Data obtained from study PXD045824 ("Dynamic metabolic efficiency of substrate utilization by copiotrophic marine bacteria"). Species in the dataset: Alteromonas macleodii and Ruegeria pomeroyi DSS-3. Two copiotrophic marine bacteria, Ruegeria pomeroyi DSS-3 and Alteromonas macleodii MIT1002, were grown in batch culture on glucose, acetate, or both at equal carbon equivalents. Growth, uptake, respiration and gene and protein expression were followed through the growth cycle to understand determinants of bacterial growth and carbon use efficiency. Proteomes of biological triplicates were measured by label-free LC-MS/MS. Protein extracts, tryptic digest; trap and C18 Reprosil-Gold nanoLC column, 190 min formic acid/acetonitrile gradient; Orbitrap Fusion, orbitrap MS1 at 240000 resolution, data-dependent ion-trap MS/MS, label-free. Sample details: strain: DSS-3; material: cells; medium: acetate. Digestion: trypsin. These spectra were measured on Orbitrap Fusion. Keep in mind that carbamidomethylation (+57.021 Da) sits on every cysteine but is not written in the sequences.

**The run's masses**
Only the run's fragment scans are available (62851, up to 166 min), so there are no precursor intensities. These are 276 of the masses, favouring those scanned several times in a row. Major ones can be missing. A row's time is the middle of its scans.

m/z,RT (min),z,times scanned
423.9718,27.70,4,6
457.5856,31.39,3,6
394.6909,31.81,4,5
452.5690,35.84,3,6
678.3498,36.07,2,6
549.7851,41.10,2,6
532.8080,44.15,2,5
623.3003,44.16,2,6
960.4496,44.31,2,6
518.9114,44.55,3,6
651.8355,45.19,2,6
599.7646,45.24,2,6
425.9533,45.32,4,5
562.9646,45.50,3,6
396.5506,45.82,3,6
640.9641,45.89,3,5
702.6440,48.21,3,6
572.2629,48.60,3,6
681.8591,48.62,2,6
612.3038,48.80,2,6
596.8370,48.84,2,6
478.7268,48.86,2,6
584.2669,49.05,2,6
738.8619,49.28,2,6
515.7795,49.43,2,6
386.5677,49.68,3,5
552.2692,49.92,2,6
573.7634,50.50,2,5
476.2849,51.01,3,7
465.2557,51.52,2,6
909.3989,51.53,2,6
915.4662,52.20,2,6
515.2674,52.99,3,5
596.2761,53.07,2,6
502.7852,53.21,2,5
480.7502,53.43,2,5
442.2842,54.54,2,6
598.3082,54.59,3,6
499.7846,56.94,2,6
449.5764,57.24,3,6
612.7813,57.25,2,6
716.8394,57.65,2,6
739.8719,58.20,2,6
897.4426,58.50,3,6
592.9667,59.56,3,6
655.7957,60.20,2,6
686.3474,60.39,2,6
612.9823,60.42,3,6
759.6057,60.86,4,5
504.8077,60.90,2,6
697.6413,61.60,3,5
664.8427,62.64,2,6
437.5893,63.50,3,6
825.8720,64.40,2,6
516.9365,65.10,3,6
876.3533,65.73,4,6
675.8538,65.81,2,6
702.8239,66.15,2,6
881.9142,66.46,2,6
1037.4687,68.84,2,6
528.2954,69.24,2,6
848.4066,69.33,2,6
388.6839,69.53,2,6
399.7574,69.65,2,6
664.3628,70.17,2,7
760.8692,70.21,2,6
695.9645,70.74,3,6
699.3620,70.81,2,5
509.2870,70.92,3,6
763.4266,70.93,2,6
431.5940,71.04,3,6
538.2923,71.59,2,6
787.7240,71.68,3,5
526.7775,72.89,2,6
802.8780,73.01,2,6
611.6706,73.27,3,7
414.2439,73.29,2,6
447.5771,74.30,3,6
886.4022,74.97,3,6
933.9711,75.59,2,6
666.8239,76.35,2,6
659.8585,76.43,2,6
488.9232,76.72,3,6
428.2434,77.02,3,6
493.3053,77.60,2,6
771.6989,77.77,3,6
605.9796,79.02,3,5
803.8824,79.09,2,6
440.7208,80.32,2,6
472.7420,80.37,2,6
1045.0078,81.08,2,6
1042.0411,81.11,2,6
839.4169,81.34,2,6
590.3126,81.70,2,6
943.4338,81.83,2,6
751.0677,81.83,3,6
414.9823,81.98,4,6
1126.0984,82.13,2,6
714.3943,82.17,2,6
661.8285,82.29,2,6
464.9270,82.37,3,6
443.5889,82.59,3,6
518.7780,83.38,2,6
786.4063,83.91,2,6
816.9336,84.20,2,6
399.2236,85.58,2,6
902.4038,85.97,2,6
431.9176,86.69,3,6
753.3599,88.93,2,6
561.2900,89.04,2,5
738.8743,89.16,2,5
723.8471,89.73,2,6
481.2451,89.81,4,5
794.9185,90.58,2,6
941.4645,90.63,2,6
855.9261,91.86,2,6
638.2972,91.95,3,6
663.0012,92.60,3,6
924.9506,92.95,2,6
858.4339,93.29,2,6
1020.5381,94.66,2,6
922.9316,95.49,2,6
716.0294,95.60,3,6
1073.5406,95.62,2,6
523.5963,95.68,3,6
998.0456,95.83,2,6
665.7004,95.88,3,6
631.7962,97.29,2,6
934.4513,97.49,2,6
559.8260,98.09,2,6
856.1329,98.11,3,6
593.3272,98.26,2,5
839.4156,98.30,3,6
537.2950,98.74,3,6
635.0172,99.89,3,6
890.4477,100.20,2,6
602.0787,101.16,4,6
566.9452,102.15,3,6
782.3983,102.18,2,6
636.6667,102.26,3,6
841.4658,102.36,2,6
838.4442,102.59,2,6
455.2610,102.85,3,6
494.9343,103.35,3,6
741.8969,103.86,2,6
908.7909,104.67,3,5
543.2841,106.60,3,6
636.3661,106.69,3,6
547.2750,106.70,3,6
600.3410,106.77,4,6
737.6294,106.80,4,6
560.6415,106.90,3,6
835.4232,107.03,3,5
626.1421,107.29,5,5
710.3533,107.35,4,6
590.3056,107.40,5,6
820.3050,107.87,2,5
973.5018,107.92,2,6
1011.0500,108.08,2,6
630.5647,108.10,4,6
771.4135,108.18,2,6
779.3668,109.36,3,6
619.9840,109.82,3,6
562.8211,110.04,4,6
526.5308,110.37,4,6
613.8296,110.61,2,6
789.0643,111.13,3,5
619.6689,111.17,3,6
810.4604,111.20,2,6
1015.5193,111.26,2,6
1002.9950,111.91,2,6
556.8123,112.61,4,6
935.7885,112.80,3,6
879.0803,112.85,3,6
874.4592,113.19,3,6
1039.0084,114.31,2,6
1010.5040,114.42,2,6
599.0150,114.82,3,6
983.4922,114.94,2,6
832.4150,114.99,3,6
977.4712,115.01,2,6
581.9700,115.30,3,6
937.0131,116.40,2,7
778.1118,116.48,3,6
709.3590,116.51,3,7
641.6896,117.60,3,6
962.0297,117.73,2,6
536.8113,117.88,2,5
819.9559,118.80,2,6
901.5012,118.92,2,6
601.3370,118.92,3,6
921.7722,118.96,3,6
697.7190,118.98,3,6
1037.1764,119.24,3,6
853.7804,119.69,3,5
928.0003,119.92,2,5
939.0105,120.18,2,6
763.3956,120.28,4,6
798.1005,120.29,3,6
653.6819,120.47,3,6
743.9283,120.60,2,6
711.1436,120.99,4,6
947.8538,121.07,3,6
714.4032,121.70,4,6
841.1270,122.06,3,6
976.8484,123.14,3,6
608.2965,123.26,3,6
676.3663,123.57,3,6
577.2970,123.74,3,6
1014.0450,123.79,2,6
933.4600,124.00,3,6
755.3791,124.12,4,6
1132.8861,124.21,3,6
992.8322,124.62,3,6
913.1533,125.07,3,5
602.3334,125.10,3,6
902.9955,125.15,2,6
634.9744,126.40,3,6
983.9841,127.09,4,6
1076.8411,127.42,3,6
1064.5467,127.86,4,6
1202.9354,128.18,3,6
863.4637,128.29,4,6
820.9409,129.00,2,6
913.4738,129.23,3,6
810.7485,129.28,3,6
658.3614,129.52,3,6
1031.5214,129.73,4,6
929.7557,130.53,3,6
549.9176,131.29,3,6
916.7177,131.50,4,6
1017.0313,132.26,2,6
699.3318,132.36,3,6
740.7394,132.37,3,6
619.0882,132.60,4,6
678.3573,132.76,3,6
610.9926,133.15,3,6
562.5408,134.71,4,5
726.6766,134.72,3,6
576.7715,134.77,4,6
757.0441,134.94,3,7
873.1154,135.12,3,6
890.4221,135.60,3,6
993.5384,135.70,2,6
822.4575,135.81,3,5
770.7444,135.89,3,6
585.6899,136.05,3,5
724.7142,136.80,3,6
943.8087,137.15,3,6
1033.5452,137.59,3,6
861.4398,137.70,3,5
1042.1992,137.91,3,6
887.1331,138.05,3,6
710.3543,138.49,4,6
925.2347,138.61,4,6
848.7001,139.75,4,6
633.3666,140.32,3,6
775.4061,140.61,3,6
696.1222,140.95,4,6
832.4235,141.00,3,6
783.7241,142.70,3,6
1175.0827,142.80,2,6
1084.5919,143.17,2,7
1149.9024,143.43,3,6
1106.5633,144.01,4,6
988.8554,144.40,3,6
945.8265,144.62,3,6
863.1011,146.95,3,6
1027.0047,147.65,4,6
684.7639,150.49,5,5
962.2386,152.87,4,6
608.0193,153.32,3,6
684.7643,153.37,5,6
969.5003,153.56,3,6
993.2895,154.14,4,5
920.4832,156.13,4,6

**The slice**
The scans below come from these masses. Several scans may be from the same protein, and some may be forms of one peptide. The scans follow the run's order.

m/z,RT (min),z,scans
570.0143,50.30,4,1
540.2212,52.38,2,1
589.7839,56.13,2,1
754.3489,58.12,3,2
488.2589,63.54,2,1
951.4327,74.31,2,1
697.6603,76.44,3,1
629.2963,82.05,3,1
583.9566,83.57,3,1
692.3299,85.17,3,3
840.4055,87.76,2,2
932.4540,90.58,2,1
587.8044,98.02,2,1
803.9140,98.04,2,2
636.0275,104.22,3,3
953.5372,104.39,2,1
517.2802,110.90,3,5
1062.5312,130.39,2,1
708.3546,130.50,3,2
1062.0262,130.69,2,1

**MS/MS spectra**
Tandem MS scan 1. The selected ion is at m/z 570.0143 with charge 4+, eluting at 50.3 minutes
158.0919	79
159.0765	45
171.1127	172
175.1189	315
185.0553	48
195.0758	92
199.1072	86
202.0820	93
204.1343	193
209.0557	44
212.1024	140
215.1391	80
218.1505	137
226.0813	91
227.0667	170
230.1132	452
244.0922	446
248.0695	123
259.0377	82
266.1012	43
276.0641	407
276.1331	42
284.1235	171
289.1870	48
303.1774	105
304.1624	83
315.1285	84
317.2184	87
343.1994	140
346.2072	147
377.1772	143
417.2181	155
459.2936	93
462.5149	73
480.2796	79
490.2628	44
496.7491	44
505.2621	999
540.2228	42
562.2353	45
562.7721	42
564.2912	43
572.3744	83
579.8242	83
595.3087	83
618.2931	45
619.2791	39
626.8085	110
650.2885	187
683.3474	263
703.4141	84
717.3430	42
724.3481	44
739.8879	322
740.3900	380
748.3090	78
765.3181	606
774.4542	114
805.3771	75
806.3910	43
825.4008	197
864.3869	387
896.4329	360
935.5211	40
Peak annotations: [(171.11, "a2"), (199.11, "b2"), (218.15, "y2"), (289.19, "y3"), (346.21, "y4"), (459.29, "y5"), (572.37, "y6"), (703.41, "y7"), (774.45, "y8"), (805.38, "y16^2+")]
Candidate sequences:
* TPNAM[+15.9949]HACGHDGHTAMLLGAAK	high, 90%

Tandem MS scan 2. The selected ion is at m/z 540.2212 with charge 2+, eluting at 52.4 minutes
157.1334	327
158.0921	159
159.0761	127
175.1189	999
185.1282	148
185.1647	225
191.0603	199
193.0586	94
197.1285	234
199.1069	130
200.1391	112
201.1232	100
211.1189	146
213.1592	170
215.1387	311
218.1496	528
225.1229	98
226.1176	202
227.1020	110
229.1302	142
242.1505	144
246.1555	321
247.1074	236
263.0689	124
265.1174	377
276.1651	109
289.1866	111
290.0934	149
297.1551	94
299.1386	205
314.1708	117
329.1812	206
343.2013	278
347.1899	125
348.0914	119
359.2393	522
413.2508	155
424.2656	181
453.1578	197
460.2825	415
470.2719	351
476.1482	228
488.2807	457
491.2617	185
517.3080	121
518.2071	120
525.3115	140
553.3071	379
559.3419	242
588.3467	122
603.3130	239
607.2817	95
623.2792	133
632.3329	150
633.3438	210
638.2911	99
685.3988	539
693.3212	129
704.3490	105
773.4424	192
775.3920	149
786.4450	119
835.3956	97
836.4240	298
Peak annotations: no ion series assigned
Candidate sequences: no peptide assigned
Part of the spectrum fits: ARPVEPEGFDDVKR (3+, m/z 538.95): y1 175.12, b4 424.27, y4 517.31, b5 553.31, y5 632.33, b8 836.42

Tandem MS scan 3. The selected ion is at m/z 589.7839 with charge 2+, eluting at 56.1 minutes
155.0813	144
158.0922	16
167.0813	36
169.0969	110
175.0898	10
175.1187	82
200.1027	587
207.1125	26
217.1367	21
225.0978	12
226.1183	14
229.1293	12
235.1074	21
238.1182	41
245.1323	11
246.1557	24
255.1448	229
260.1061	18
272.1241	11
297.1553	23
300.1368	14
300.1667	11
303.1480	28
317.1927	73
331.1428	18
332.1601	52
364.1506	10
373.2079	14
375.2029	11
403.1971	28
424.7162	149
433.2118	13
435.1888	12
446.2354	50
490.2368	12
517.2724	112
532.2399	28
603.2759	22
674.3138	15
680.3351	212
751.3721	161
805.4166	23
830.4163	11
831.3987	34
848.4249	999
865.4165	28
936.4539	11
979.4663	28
Peak annotations: [(158.09, "y1-NH3"), (169.10, "internal-PA"), (175.12, "y1"), (200.10, "b3"), (207.11, "internal-AY-CO"), (229.13, "y2-NH3"), (235.11, "internal-AY"), (246.16, "y2"), (260.11, "internal-GAM"), (272.12, "internal-AEA"), (300.14, "internal-AMP"), (300.17, "y3-NH3"), (303.15, "a4"), (317.19, "y3"), (331.14, "b4"), (332.16, "y6-NH3^2+"), (364.15, "internal-YAE"), (403.20, "internal-PAYA"), (424.72, "y8^2+"), (435.19, "internal-AYAE"), (446.24, "y4"), (490.24, "y9^2+"), (517.27, "y5"), (532.24, "internal-PAYAE"), (603.28, "internal-PAYAEA"), (680.34, "y6"), (751.37, "y7"), (830.42, "y8-H2O"), (831.40, "y8-NH3"), (848.42, "y8"), (979.47, "y9")]
Candidate sequences:
* AGAMPAYAEAAR	very high, 99%

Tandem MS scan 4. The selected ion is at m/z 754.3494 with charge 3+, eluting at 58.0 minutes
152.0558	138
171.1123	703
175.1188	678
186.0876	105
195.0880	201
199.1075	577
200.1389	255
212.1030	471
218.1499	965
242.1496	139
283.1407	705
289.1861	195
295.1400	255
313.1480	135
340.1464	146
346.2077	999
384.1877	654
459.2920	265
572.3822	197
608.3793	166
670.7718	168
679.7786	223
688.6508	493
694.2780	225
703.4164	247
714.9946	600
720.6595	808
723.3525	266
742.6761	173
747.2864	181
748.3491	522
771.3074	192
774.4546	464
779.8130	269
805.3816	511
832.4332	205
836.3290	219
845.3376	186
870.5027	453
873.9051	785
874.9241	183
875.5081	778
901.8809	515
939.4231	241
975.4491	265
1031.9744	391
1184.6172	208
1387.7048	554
Against scan 1, the neutral mass is about 16.00 Da lighter. Recurring here: scan 1's y2, y3, y4, y5, y6, y7, y8 and y16^2+.
Peak annotations: [(171.11, "a2"), (186.09, "internal-NA"), (195.09, "internal-GH"), (199.11, "b2"), (200.14, "y2-H2O"), (212.10, "internal-PN"), (218.15, "y2"), (242.15, "internal-LGA"), (283.14, "internal-PNA"), (289.19, "y3"), (295.14, "b3-H2O"), (313.15, "b3"), (340.15, "internal-AMH"), (346.21, "y4"), (384.19, "b4"), (459.29, "y5"), (572.38, "y6"), (703.42, "y7"), (748.35, "prec-H2O^3+"), (771.31, "b15-NH3^2+"), (774.45, "y8"), (779.81, "b15^2+"), (805.38, "y16^2+"), (836.33, "b16-H2O^2+"), (845.34, "b16^2+"), (873.91, "y17^2+"), (875.51, "y9"), (901.88, "b17^2+"), (939.42, "y18^2+"), (1031.97, "y20^2+"), (1184.62, "y12")]
Candidate sequences:
* TPNAMHACGHDGHTAMLLGAAK	very high, 99%

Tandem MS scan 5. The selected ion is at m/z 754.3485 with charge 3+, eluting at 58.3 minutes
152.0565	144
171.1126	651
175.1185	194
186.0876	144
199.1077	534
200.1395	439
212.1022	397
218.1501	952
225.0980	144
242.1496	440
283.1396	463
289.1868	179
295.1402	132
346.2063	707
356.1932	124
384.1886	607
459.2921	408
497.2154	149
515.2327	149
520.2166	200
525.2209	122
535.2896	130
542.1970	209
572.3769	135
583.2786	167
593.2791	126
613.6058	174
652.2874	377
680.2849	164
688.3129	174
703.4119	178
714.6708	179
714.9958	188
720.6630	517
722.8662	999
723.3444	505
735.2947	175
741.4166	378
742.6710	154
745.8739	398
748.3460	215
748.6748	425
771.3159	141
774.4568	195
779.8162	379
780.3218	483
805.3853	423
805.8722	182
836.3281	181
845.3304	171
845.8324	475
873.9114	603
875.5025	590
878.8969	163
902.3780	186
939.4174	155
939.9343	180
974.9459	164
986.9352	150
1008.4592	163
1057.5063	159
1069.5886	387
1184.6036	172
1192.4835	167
Same precursor as scan 4 and at about the same time. Shared peaks include scan 4's y6, y7, y8, y9, y12, y16^2+, y17^2+ and y18^2+.
Peak annotations: [(171.11, "a2"), (186.09, "internal-NA"), (199.11, "b2"), (200.14, "y2-H2O"), (212.10, "internal-PN"), (218.15, "y2"), (242.15, "internal-LGA"), (283.14, "internal-PNA"), (289.19, "y3"), (295.14, "b3-H2O"), (346.21, "y4"), (356.19, "a4"), (384.19, "b4"), (459.29, "y5"), (497.22, "b5-H2O"), (515.23, "b5"), (535.29, "y11^2+"), (572.38, "y6"), (652.29, "b6"), (688.31, "y20^3+"), (703.41, "y7"), (720.66, "y21^3+"), (735.29, "b14-H2O^2+"), (748.35, "prec-H2O^3+"), (748.67, "prec-NH3^3+"), (771.32, "b15-NH3^2+"), (774.46, "y8"), (779.82, "b15^2+"), (780.32, "b15^2+ iso1"), (805.39, "y16^2+"), (836.33, "b16-H2O^2+"), (845.33, "b16^2+"), (873.91, "y17^2+"), (875.50, "y9"), (939.42, "y18^2+"), (974.95, "y19^2+"), (986.94, "b19^2+"), (1069.59, "y11"), (1184.60, "y12"), (1192.48, "b11")]
Candidate sequences:
* TPNAMHACGHDGHTAMLLGAAK	very high, 99%

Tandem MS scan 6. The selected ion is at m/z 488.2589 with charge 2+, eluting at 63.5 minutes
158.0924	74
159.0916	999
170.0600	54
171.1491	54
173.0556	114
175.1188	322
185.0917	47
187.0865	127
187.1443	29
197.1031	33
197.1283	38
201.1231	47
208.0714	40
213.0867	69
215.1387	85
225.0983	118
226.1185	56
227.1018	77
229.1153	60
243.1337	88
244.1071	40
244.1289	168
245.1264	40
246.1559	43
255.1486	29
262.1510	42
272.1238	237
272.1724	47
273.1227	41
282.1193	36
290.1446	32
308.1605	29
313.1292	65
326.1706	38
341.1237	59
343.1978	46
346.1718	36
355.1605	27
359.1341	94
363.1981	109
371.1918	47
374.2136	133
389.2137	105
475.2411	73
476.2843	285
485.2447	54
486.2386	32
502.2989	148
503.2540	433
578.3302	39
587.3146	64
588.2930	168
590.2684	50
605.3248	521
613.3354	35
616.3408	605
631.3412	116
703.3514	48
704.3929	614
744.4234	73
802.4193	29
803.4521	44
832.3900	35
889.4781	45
Peak annotations: [(158.09, "y1-NH3"), (175.12, "y1"), (244.13, "a3"), (245.13, "y2-NH3"), (262.15, "y2"), (272.12, "b3"), (343.20, "a4"), (371.19, "b4"), (476.28, "y4"), (587.31, "y5-H2O"), (588.29, "y5-NH3"), (605.32, "y5"), (704.39, "y6")]
Candidate sequences:
* VGDVETLSR	very high, 98%
Apparently also in the isolation window: DGWIEQAR (2+, m/z 487.74): b2 173.06, y2 246.16, b3 359.13, y3 374.21, y4 503.25, y5 616.34, y6 802.42

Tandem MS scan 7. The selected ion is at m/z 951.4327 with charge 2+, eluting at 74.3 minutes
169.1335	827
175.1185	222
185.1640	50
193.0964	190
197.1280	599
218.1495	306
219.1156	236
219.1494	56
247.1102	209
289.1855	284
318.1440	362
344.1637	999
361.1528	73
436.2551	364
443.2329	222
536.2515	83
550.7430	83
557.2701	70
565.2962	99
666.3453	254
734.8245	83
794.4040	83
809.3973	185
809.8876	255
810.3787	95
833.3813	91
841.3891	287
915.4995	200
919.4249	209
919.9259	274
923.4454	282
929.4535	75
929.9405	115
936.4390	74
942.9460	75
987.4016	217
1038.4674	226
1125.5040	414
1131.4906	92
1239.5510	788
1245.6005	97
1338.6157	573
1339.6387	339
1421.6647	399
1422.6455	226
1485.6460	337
Peak annotations: [(169.13, "internal-PV-CO"), (193.10, "a2"), (197.13, "internal-PV"), (218.15, "y2"), (219.12, "internal-VM[+15.9949]-CO"), (247.11, "internal-VM[+15.9949]"), (289.19, "y3"), (318.14, "b3"), (344.16, "internal-PVM[+15.9949]"), (361.15, "internal-M[+15.9949]VN"), (436.26, "y4"), (443.23, "internal-PVM[+15.9949]V"), (557.27, "internal-PVM[+15.9949]VN"), (565.30, "y5"), (666.35, "y6"), (794.40, "y7"), (841.39, "y15^2+"), (923.45, "y8"), (1038.47, "y9"), (1125.50, "y10"), (1239.55, "y11"), (1338.62, "y12"), (1485.65, "y13")]
Candidate sequences:
* GYPVM[+15.9949]VNSDEQTEFAAK	very high, 99%

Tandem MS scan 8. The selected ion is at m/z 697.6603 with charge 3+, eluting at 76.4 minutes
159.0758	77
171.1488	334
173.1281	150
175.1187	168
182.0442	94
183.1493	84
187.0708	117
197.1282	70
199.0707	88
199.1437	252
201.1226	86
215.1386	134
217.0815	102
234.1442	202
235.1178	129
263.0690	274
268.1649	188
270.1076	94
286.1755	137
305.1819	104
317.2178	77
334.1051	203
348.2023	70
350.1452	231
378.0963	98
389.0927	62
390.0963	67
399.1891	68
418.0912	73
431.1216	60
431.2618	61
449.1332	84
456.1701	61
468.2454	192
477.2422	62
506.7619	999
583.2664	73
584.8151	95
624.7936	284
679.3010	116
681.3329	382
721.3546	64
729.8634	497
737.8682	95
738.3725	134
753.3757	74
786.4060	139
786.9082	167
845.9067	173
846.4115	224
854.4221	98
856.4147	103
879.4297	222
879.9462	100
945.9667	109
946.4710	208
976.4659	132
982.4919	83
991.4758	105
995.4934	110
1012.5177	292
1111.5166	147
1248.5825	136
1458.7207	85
Peak annotations: [(159.08, "a2"), (187.07, "b2"), (234.14, "y2"), (270.11, "b3-CH4SO"), (305.18, "y3"), (334.11, "b3"), (348.20, "internal-PIH"), (378.10, "internal-DM[+15.9949]D"), (431.12, "b4-H2O"), (449.13, "b4"), (456.17, "b5-CH4SO"), (468.25, "y4"), (477.24, "internal-PIHE"), (583.27, "y5"), (624.79, "y11^2+"), (681.33, "y12^2+"), (721.35, "y13-NH3^2+"), (729.86, "y13^2+"), (753.38, "y7"), (786.41, "y14^2+"), (786.91, "y14^2+ iso1"), (854.42, "y8"), (879.43, "y16^2+"), (982.49, "y9"), (1111.52, "y10"), (1248.58, "y11"), (1458.72, "y13")]
Candidate sequences:
* ADM[+15.9949]DALPIHEQTGLDYASK	very high, 99%

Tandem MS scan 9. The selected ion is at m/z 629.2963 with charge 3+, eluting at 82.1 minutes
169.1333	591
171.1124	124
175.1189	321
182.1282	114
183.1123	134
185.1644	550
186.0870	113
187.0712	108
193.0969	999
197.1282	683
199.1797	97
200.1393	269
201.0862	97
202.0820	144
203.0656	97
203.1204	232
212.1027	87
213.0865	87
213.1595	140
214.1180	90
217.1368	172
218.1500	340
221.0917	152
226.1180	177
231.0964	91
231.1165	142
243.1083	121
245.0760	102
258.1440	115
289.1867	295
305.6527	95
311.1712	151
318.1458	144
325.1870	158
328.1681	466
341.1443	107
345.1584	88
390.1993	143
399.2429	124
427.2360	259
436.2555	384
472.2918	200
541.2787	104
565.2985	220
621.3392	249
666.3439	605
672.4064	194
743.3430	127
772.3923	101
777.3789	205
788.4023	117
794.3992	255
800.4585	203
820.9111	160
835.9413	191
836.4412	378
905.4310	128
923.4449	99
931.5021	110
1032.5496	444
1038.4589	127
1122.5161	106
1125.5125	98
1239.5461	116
Compared with scan 7, the neutral mass is about 15.98 Da lighter. Shared peaks include scan 7's y3, y4, y5, y6, y7, y8, y10 and y11.
Peak annotations: [(193.10, "a2"), (200.14, "y2-H2O"), (218.15, "y2"), (221.09, "b2"), (289.19, "y3"), (318.15, "b3"), (328.17, "internal-PVM"), (345.16, "internal-MVN"), (427.24, "internal-PVMV"), (436.26, "y4"), (541.28, "internal-PVMVN"), (565.30, "y5"), (666.34, "y6"), (777.38, "y7-NH3"), (794.40, "y7"), (905.43, "y8-H2O"), (923.44, "y8"), (1125.51, "y10"), (1239.55, "y11")]
Candidate sequences:
* GYPVMVNSDEQTEFAAK	high, 90%

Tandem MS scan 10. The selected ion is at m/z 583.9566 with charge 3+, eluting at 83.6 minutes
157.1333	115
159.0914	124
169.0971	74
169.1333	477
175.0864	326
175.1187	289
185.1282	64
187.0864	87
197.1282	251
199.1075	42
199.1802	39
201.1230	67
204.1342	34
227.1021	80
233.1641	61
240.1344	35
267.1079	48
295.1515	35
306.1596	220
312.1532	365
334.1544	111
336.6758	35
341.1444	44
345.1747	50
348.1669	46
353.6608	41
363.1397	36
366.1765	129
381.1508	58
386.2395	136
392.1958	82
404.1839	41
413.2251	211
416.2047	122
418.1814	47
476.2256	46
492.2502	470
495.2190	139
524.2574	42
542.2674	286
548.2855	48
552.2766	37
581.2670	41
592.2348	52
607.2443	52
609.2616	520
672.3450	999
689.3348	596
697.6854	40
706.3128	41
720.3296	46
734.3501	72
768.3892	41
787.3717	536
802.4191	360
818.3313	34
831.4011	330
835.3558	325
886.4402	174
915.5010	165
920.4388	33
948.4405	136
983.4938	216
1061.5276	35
Peak annotations: [(175.12, "y1"), (201.12, "a2"), (295.15, "y2-NH3"), (341.14, "internal-ENP"), (345.17, "y5^2+"), (348.17, "b3-H2O"), (353.66, "b6^2+"), (363.14, "internal-HEN-H2O"), (366.18, "b3"), (381.15, "internal-HEN"), (413.23, "y3"), (418.18, "b7^2+"), (495.22, "b4"), (524.26, "y4-H2O"), (542.27, "y4"), (581.27, "a5"), (592.23, "b5-NH3"), (609.26, "b5"), (689.33, "y5"), (706.31, "b6"), (802.42, "y6"), (818.33, "b7-NH3"), (835.36, "b7"), (915.50, "y7"), (948.44, "b8"), (1061.53, "b9")]
Candidate sequences:
* DIHENPEILFETHR	very high, 99%

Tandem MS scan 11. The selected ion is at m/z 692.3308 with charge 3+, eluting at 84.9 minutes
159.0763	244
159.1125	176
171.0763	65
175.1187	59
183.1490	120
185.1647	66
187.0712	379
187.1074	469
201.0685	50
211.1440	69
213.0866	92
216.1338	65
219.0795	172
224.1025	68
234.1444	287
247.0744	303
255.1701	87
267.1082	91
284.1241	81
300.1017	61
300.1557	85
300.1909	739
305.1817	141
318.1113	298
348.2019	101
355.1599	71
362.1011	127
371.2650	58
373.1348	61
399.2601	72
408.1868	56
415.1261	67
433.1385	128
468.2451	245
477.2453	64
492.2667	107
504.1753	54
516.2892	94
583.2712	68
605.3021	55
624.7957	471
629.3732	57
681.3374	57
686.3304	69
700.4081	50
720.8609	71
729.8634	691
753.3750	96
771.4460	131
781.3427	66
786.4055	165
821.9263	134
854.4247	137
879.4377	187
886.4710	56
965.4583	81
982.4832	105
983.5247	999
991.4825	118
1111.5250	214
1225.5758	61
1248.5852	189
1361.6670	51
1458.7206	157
Against scan 8, this peptide measures about 15.99 Da lighter. The peaks in common include scan 8's y10, y11, y11^2+, y12^2+, y13, y13^2+, y14^2+ and y16^2+. Shifted by that mass: that scan's b3 to 318.11, b4 to 433.14.
Peak annotations: [(159.08, "a2"), (183.15, "internal-LP-CO"), (187.07, "b2"), (211.14, "internal-LP"), (216.13, "y2-H2O"), (219.08, "internal-DM-CO"), (234.14, "y2"), (247.07, "internal-DM"), (267.11, "internal-HE"), (300.10, "b3-H2O"), (300.16, "internal-DAL"), (305.18, "y3"), (318.11, "b3"), (348.20, "internal-PIH"), (362.10, "internal-DMD"), (415.13, "b4-H2O"), (433.14, "b4"), (468.25, "y4"), (477.25, "internal-PIHE"), (504.18, "b5"), (583.27, "y5"), (605.30, "internal-PIHEQ"), (624.80, "y11^2+"), (681.34, "y12^2+"), (686.33, "prec-H2O^3+"), (720.86, "y13-H2O^2+"), (729.86, "y13^2+"), (753.38, "y7"), (786.41, "y14^2+"), (821.93, "y15^2+"), (854.42, "y8"), (879.44, "y16^2+"), (965.46, "y9-NH3"), (982.48, "y9"), (1111.53, "y10"), (1248.59, "y11"), (1361.67, "y12"), (1458.72, "y13")]
Candidate sequences:
* ADMDALPIHEQTGLDYASK	very high, 99%
Apparently also in the isolation window: SVLVPDAAIAAAQR (2+, m/z 691.39): y1 175.12, b2 187.11, b3 300.19, b4 399.26, y5 516.29, y6 629.37, y7 700.41, y8 771.45, y9 886.47, y10 983.52

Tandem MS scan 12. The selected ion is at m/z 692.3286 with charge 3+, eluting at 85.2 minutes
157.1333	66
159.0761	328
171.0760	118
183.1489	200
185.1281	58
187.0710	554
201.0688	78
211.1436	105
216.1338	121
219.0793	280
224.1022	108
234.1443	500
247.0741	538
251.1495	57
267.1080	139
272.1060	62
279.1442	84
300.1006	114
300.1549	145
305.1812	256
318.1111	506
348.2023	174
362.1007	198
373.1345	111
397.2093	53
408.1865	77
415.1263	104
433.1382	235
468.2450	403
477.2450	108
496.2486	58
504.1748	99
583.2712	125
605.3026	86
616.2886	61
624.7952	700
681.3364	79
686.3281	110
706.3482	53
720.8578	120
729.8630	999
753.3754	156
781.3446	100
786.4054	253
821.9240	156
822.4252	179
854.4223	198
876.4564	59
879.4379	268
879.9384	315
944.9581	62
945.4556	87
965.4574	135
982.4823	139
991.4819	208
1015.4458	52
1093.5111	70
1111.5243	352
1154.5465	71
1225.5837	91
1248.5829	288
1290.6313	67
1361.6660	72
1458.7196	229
Same precursor as scan 11 and at about the same time. Shared peaks include scan 11's y11^2+, y12, y12^2+, y13, y13^2+, y14^2+, y15^2+ and y16^2+.
Peak annotations: [(157.13, "internal-AL-CO"), (159.08, "a2"), (183.15, "internal-LP-CO"), (185.13, "internal-AL"), (187.07, "b2"), (211.14, "internal-LP"), (216.13, "y2-H2O"), (219.08, "internal-DM-CO"), (234.14, "y2"), (247.07, "internal-DM"), (251.15, "internal-IH"), (267.11, "internal-HE"), (300.10, "b3-H2O"), (300.15, "internal-DAL"), (305.18, "y3"), (318.11, "b3"), (348.20, "internal-PIH"), (362.10, "internal-DMD"), (397.21, "internal-DALP"), (415.13, "b4-H2O"), (433.14, "b4"), (468.25, "y4"), (477.25, "internal-PIHE"), (504.17, "b5"), (583.27, "y5"), (605.30, "internal-PIHEQ"), (624.80, "y11^2+"), (681.34, "y12^2+"), (686.33, "prec-H2O^3+"), (706.35, "internal-PIHEQT"), (720.86, "y13-H2O^2+"), (729.86, "y13^2+"), (753.38, "y7"), (786.41, "y14^2+"), (821.92, "y15^2+"), (822.43, "y15^2+ iso1"), (854.42, "y8"), (879.44, "y16^2+"), (879.94, "y16^2+ iso1"), (944.96, "y17^2+"), (945.46, "y17^2+ iso1"), (965.46, "y9-NH3"), (982.48, "y9"), (1111.52, "y10"), (1248.58, "y11"), (1361.67, "y12"), (1458.72, "y13")]
Candidate sequences:
* ADMDALPIHEQTGLDYASK	very high, 99%

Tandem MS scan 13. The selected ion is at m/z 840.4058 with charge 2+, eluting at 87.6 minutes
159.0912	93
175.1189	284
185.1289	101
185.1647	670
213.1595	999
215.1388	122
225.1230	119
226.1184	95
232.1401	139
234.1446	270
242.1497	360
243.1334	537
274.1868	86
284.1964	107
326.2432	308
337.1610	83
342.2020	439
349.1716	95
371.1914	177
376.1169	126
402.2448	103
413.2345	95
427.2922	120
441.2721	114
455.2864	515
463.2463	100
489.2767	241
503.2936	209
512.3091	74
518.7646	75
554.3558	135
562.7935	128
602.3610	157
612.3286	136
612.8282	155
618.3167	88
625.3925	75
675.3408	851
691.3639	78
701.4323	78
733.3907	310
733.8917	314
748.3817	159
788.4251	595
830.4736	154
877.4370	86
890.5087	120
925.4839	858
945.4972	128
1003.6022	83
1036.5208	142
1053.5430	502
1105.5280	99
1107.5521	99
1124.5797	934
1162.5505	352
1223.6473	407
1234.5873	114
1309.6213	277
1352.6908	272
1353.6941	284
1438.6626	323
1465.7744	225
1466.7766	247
Peak annotations: [(175.12, "y1"), (225.12, "b2-NH3"), (232.14, "y2"), (242.15, "b2"), (371.19, "b3"), (402.24, "y4"), (503.29, "y5"), (602.36, "y6"), (701.43, "y7"), (830.47, "y8"), (945.50, "y9"), (1105.53, "y10"), (1162.55, "y11"), (1309.62, "y12"), (1438.66, "y13")]
Candidate sequences:
* LQEFGCDEVVTGIGR	very high, 99%

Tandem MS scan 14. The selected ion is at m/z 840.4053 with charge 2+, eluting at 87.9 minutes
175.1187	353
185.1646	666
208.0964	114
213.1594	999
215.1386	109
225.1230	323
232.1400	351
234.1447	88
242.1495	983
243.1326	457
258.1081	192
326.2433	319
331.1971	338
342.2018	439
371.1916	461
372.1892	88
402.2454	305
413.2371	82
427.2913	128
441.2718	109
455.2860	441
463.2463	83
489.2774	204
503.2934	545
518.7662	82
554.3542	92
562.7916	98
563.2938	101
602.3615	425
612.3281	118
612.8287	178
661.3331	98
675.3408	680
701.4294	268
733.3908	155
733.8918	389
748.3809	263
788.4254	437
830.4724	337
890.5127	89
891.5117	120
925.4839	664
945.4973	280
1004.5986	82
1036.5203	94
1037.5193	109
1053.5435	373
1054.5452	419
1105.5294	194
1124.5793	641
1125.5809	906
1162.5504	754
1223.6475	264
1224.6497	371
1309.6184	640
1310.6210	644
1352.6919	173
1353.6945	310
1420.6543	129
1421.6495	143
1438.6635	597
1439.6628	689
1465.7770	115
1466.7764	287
Same precursor as scan 13 and at about the same time. Recurring here: scan 13's y6, y7, y8, y9, y10, y11, y12 and y13.
Peak annotations: [(175.12, "y1"), (225.12, "b2-NH3"), (232.14, "y2"), (242.15, "b2"), (371.19, "b3"), (402.25, "y4"), (503.29, "y5"), (602.36, "y6"), (701.43, "y7"), (830.47, "y8"), (945.50, "y9"), (1105.53, "y10"), (1162.55, "y11"), (1309.62, "y12"), (1310.62, "y12 iso1"), (1420.65, "y13-H2O"), (1421.65, "y13-H2O iso1"), (1438.66, "y13"), (1439.66, "y13 iso1")]
Candidate sequences:
* LQEFGCDEVVTGIGR	very high, 99%

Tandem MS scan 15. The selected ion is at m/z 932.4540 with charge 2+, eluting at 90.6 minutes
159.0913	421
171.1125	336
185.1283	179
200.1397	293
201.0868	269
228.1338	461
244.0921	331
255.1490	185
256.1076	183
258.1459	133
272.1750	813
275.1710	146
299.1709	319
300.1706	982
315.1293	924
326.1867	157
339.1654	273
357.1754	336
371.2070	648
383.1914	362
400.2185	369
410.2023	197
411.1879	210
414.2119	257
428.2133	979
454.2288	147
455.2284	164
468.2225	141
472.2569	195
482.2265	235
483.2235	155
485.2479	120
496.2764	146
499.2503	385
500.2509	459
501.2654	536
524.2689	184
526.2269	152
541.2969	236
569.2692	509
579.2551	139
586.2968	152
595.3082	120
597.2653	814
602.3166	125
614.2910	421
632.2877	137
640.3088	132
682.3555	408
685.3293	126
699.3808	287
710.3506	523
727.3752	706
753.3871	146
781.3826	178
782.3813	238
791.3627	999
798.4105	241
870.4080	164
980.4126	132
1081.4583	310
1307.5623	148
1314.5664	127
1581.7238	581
Peak annotations: no ion series assigned
Candidate sequences: not identified
Part of the spectrum fits: VAIPGLDEAEHMTPEQK (2+, m/z 932.96): b2 171.11, y2 275.17, y4 501.27, y5 602.32, y7 870.41, y11 1314.57, y14 1581.72

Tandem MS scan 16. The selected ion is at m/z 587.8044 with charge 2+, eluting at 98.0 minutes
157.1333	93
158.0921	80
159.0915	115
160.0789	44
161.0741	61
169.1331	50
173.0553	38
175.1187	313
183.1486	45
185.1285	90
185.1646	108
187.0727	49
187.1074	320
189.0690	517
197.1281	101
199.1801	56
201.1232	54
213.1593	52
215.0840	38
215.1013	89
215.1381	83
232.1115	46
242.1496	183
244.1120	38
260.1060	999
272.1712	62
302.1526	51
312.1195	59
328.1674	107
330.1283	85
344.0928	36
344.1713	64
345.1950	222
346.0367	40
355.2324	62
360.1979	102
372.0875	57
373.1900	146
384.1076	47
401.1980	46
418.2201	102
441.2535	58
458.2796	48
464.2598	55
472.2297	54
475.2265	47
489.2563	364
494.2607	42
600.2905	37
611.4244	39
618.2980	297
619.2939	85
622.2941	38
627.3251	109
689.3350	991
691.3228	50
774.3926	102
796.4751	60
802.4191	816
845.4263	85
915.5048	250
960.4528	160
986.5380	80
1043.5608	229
Peak annotations: [(157.13, "internal-AL-CO"), (158.09, "y1-NH3"), (159.09, "imm W"), (161.07, "a2"), (175.12, "y1"), (185.13, "internal-AL"), (189.07, "b2"), (232.11, "a3"), (242.15, "internal-GAL"), (260.11, "b3"), (344.17, "y2-NH3"), (345.20, "a4"), (355.23, "internal-GALL"), (373.19, "b4"), (418.22, "y3"), (472.23, "y4-NH3"), (489.26, "y4"), (600.29, "y5-H2O"), (618.30, "y5"), (689.34, "y6"), (802.42, "y7"), (915.50, "y8"), (986.54, "y9"), (1043.56, "y10")]
Candidate sequences:
* MGALLAEAGWR	very high, 99%

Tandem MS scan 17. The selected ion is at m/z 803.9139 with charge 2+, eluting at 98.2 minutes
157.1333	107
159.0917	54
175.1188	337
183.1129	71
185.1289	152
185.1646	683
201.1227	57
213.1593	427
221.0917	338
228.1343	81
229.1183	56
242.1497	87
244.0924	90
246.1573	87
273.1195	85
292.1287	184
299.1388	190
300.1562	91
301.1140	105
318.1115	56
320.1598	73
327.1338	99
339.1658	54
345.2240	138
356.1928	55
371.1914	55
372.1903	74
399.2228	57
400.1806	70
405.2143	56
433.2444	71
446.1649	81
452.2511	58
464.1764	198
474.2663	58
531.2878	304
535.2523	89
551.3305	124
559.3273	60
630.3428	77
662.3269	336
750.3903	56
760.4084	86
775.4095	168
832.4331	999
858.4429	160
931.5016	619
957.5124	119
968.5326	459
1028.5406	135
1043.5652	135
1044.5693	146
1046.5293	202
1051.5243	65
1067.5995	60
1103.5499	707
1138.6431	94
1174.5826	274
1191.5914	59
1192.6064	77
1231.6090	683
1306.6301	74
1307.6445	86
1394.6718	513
Peak annotations: [(175.12, "y1"), (185.16, "a2"), (201.12, "internal-EV-CO"), (213.16, "b2"), (221.09, "internal-YG"), (229.12, "internal-EV"), (244.09, "internal-AGD"), (246.16, "y2"), (292.13, "internal-YGA"), (300.16, "internal-EVA"), (301.11, "internal-GAGD"), (318.11, "internal-MGE"), (320.16, "internal-VYG"), (345.22, "y3"), (433.24, "b4"), (474.27, "y4"), (531.29, "y5"), (662.33, "y6"), (931.50, "y9"), (1046.53, "y10"), (1103.55, "y11"), (1174.58, "y12"), (1231.61, "y13"), (1394.67, "y14")]
Candidate sequences:
* LVYGAGDVGLMGEVAR	very high, 99%
Apparently also in the isolation window: QVGAIAVPGALPMQVR (2+, m/z 803.96): b2 228.13, b4 356.19, y5 630.34, y9 968.53, y10 1067.60, y11 1138.64

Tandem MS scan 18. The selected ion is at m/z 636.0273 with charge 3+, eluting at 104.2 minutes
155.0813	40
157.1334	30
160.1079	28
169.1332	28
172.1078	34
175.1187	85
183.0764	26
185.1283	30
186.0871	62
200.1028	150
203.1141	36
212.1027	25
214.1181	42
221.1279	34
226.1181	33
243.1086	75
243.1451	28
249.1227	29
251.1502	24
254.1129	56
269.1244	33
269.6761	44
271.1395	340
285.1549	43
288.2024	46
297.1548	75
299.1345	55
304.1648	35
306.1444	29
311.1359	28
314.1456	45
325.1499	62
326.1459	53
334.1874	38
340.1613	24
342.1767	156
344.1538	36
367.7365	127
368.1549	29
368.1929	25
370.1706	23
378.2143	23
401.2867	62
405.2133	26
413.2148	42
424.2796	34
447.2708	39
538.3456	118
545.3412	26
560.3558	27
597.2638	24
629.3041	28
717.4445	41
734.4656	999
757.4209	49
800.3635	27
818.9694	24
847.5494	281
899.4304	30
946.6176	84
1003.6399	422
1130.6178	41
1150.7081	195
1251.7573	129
Peak annotations: [(172.11, "internal-AQ-CO"), (175.12, "y1"), (186.09, "internal-GQ"), (200.10, "internal-AQ"), (221.13, "internal-TF-CO"), (243.11, "internal-GGQ"), (243.15, "a3"), (249.12, "internal-TF"), (251.15, "internal-HL"), (254.11, "b3-NH3"), (269.68, "y4^2+"), (271.14, "b3"), (288.20, "y2"), (304.16, "internal-FGV"), (306.14, "internal-TFG"), (314.15, "internal-AGGQ"), (325.15, "b4-NH3"), (334.19, "internal-PVH"), (342.18, "b4"), (344.15, "internal-GGQT"), (367.74, "y6^2+"), (401.29, "y3"), (405.21, "internal-TFGV"), (413.21, "b5"), (424.28, "y7^2+"), (447.27, "internal-IPVH"), (538.35, "y4"), (560.36, "internal-PVHLL"), (717.44, "y6-NH3"), (734.47, "y6"), (847.55, "y7"), (946.62, "y8"), (1003.64, "y9"), (1150.71, "y10"), (1251.76, "y11")]
Candidate sequences:
* AAQAAGGQTFGVIPVHLLR	very high, 98%

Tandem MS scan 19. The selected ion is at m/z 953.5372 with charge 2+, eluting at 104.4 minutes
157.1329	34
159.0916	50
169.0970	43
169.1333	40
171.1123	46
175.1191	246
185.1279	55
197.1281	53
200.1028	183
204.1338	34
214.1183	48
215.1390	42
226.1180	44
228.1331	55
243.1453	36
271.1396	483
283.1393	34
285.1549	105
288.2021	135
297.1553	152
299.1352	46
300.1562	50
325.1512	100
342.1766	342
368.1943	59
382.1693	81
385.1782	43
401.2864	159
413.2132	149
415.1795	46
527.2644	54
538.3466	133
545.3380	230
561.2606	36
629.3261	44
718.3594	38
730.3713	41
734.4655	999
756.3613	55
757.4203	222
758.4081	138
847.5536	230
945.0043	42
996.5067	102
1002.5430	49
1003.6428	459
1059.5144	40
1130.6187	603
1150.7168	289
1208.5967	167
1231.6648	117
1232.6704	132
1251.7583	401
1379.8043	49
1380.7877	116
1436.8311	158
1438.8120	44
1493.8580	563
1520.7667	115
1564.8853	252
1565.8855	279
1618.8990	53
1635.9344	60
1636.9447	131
The same neutral mass as scan 18, in a different charge state and at about the same time. Shared peaks include scan 18's y2, y3, y4, y6, y7, y9, y10 and y11.
Peak annotations: [(169.13, "internal-PV-CO"), (175.12, "y1"), (197.13, "internal-PV"), (200.10, "internal-AQ"), (243.15, "a3"), (271.14, "b3"), (288.20, "y2"), (325.15, "b4-NH3"), (342.18, "b4"), (401.29, "y3"), (413.21, "b5"), (527.26, "b7"), (538.35, "y4"), (734.47, "y6"), (756.36, "b9"), (847.55, "y7"), (1003.64, "y9"), (1059.51, "b12"), (1150.72, "y10"), (1251.76, "y11"), (1379.80, "y12"), (1436.83, "y13"), (1493.86, "y14"), (1564.89, "y15"), (1565.89, "y15 iso1"), (1635.93, "y16")]
Candidate sequences:
* AAQAAGGQTFGVIPVHLLR	very high, 99%

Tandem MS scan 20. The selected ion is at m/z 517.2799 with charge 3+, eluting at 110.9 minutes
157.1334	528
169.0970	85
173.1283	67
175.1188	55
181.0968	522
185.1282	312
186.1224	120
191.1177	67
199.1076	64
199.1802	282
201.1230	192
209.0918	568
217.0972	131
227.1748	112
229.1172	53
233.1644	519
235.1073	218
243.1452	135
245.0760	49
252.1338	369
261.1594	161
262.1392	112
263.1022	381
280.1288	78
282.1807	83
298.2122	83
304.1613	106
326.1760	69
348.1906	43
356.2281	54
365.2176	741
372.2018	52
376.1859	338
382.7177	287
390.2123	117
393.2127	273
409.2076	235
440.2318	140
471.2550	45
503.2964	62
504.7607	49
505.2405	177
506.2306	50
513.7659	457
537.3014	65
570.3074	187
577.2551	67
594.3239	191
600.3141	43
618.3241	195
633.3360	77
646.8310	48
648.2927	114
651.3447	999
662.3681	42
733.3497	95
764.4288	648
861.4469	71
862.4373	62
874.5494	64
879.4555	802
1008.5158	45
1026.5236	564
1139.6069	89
Peak annotations: no ion series assigned
Candidate sequences: unassigned

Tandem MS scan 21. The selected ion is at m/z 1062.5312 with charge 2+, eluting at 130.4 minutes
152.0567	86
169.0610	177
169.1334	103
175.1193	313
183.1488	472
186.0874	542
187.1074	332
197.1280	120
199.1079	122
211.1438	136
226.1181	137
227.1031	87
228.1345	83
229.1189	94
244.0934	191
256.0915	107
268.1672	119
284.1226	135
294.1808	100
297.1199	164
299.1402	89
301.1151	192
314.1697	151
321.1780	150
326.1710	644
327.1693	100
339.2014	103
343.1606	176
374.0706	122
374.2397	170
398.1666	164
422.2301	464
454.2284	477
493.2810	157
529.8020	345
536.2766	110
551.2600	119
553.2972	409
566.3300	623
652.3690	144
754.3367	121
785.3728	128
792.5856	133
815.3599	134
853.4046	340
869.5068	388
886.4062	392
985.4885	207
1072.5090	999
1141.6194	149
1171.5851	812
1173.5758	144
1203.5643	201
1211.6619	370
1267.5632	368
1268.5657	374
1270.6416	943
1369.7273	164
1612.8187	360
Peak annotations: [(169.06, "b2-NH3"), (183.15, "internal-PI-CO"), (186.09, "b2"), (187.11, "internal-VS"), (211.14, "internal-PI"), (228.13, "internal-QV"), (229.12, "internal-ID"), (244.09, "internal-DQ"), (284.12, "internal-ADP"), (301.12, "b3"), (321.18, "y3"), (326.17, "internal-DPI"), (343.16, "internal-DQV"), (398.17, "b4"), (422.23, "y4"), (454.23, "internal-PIDQ"), (551.26, "y5"), (553.30, "internal-PIDQV"), (652.37, "internal-PIDQVV"), (754.34, "b7"), (785.37, "y7"), (853.40, "b8"), (886.41, "y8"), (985.49, "y9"), (1072.51, "y10"), (1171.59, "y11"), (1270.64, "y12"), (1369.73, "y13"), (1612.82, "y15")]
Candidate sequences:
* NADPIDQVVVSVTSFETSSK picked at isotope +1	very high, 99%

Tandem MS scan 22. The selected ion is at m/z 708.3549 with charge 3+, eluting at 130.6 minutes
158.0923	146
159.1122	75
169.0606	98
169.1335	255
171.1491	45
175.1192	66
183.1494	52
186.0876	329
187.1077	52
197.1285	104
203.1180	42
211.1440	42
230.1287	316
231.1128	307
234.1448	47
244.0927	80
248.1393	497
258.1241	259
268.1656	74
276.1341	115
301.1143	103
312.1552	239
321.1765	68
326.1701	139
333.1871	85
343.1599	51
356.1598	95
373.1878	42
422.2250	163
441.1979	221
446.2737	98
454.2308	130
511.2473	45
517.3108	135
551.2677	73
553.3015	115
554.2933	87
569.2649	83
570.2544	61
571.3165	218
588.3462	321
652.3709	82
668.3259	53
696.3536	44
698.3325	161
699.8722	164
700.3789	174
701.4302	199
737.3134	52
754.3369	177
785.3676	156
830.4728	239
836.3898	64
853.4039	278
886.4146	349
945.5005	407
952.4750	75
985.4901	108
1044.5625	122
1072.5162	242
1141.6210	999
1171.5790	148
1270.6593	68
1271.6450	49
Peak annotations: [(158.09, "a2"), (169.06, "b2-NH3"), (186.09, "b2"), (234.14, "y2"), (276.13, "y5^2+"), (301.11, "b3"), (321.18, "y3"), (326.17, "internal-DPI"), (343.16, "internal-DQV"), (422.23, "y4"), (441.20, "internal-DPID"), (454.23, "internal-PIDQ"), (511.25, "b5"), (551.27, "y5"), (553.30, "internal-PIDQV"), (652.37, "internal-PIDQVV"), (698.33, "y6"), (737.31, "b7-NH3"), (754.34, "b7"), (785.37, "y7"), (853.40, "b8"), (886.41, "y8"), (952.48, "b9"), (985.49, "y9"), (1072.52, "y10"), (1171.58, "y11"), (1270.66, "y12")]
Candidate sequences:
* NADPIDQVVVSVTSFETSSK	very high, 99%
Apparently also in the isolation window: QFPVDEIAALASR (2+, m/z 708.88): y1 175.12, y3 333.19, b3 373.19, y4 446.27, y5 517.31, y6 588.35, y7 701.43, y8 830.47, y9 945.50, y10 1044.56, y11 1141.62

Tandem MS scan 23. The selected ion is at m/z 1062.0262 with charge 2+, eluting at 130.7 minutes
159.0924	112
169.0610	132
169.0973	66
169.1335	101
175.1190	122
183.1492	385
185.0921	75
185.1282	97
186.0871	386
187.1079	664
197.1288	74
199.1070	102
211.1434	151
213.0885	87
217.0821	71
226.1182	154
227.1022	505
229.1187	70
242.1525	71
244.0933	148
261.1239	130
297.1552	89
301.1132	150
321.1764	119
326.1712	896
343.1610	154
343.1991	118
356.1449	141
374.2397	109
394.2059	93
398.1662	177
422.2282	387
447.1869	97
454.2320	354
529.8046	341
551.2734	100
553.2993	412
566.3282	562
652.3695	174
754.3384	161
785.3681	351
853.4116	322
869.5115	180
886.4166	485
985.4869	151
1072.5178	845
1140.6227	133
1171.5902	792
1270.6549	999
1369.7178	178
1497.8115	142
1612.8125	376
The same neutral mass as scan 22, in a different charge state and at about the same time. Shared peaks include that scan's y4, y5, y7, y8, y9, y10, y11 and y12.
Peak annotations: [(169.06, "b2-NH3"), (169.10, "internal-VS-H2O"), (183.15, "internal-PI-CO"), (185.09, "internal-DP-CO"), (186.09, "b2"), (187.11, "internal-VS"), (211.14, "internal-PI"), (213.09, "internal-DP"), (229.12, "internal-ID"), (244.09, "internal-DQ"), (301.11, "b3"), (321.18, "y3"), (326.17, "internal-DPI"), (343.16, "internal-DQV"), (398.17, "b4"), (422.23, "y4"), (454.23, "internal-PIDQ"), (551.27, "y5"), (553.30, "internal-PIDQV"), (652.37, "internal-PIDQVV"), (754.34, "b7"), (785.37, "y7"), (853.41, "b8"), (886.42, "y8"), (985.49, "y9"), (1072.52, "y10"), (1171.59, "y11"), (1270.65, "y12"), (1369.72, "y13"), (1612.81, "y15")]
Candidate sequences:
* NADPIDQVVVSVTSFETSSK	very high, 99%

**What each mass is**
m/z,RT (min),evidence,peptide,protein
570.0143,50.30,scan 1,TPNAM[+15.9949]HACGHDGHTAMLLGAAK,Amidohydrolase family protein (Q5LPP0)
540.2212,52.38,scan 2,unassigned,-
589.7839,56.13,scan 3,AGAMPAYAEAAR,Cytokinin riboside 5'-monophosphate phosphoribohydrolase (Q5LQZ5)
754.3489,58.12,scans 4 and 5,TPNAMHACGHDGHTAMLLGAAK,Amidohydrolase family protein (Q5LPP0)
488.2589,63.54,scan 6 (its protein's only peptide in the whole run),VGDVETLSR,Tetratricopeptide repeat protein (A0A6T9Y5C2) (rests on one peptide)
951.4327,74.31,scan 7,GYPVM[+15.9949]VNSDEQTEFAAK,Amidohydrolase family protein (Q5LPP0)
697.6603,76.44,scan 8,ADM[+15.9949]DALPIHEQTGLDYASK,Amidohydrolase family protein (Q5LPP0)
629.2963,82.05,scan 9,GYPVMVNSDEQTEFAAK,Amidohydrolase family protein (Q5LPP0)
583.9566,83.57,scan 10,DIHENPEILFETHR,Amidohydrolase family protein (Q5LPP0)
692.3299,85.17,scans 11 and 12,ADMDALPIHEQTGLDYASK,Amidohydrolase family protein (Q5LPP0)
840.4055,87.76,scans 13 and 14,LQEFGCDEVVTGIGR,Amidohydrolase family protein (Q5LPP0)
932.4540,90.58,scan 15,unassigned,-
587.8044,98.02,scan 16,MGALLAEAGWR,Cytokinin riboside 5'-monophosphate phosphoribohydrolase (Q5LQZ5)
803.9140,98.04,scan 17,LVYGAGDVGLMGEVAR,Cytokinin riboside 5'-monophosphate phosphoribohydrolase (Q5LQZ5)
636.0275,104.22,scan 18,AAQAAGGQTFGVIPVHLLR,Cytokinin riboside 5'-monophosphate phosphoribohydrolase (Q5LQZ5)
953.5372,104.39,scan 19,AAQAAGGQTFGVIPVHLLR,Cytokinin riboside 5'-monophosphate phosphoribohydrolase (Q5LQZ5)
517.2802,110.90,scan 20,unassigned,-
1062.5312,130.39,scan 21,NADPIDQVVVSVTSFETSSK picked at isotope +1,Amidohydrolase family protein (Q5LPP0)
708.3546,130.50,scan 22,NADPIDQVVVSVTSFETSSK,Amidohydrolase family protein (Q5LPP0)
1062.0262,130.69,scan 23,NADPIDQVVVSVTSFETSSK,Amidohydrolase family protein (Q5LPP0)

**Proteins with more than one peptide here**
- Scans 1, 4, 5, 7, 8, 9, 10, 11, 12, 13, 14, 21, 22 and 23: 6 peptides of Amidohydrolase family protein (SPO2808, Q5LPP0). These scans cover residues 20-33, 42-56, 78-118, 227-246 and 298-314 of its 387 residues.
- Scans 3, 16, 17, 18 and 19: 4 peptides of Cytokinin riboside 5'-monophosphate phosphoribohydrolase (SPO2337, Q5LQZ5). These scans cover residues 14-25 and 27-72 of its 183 residues.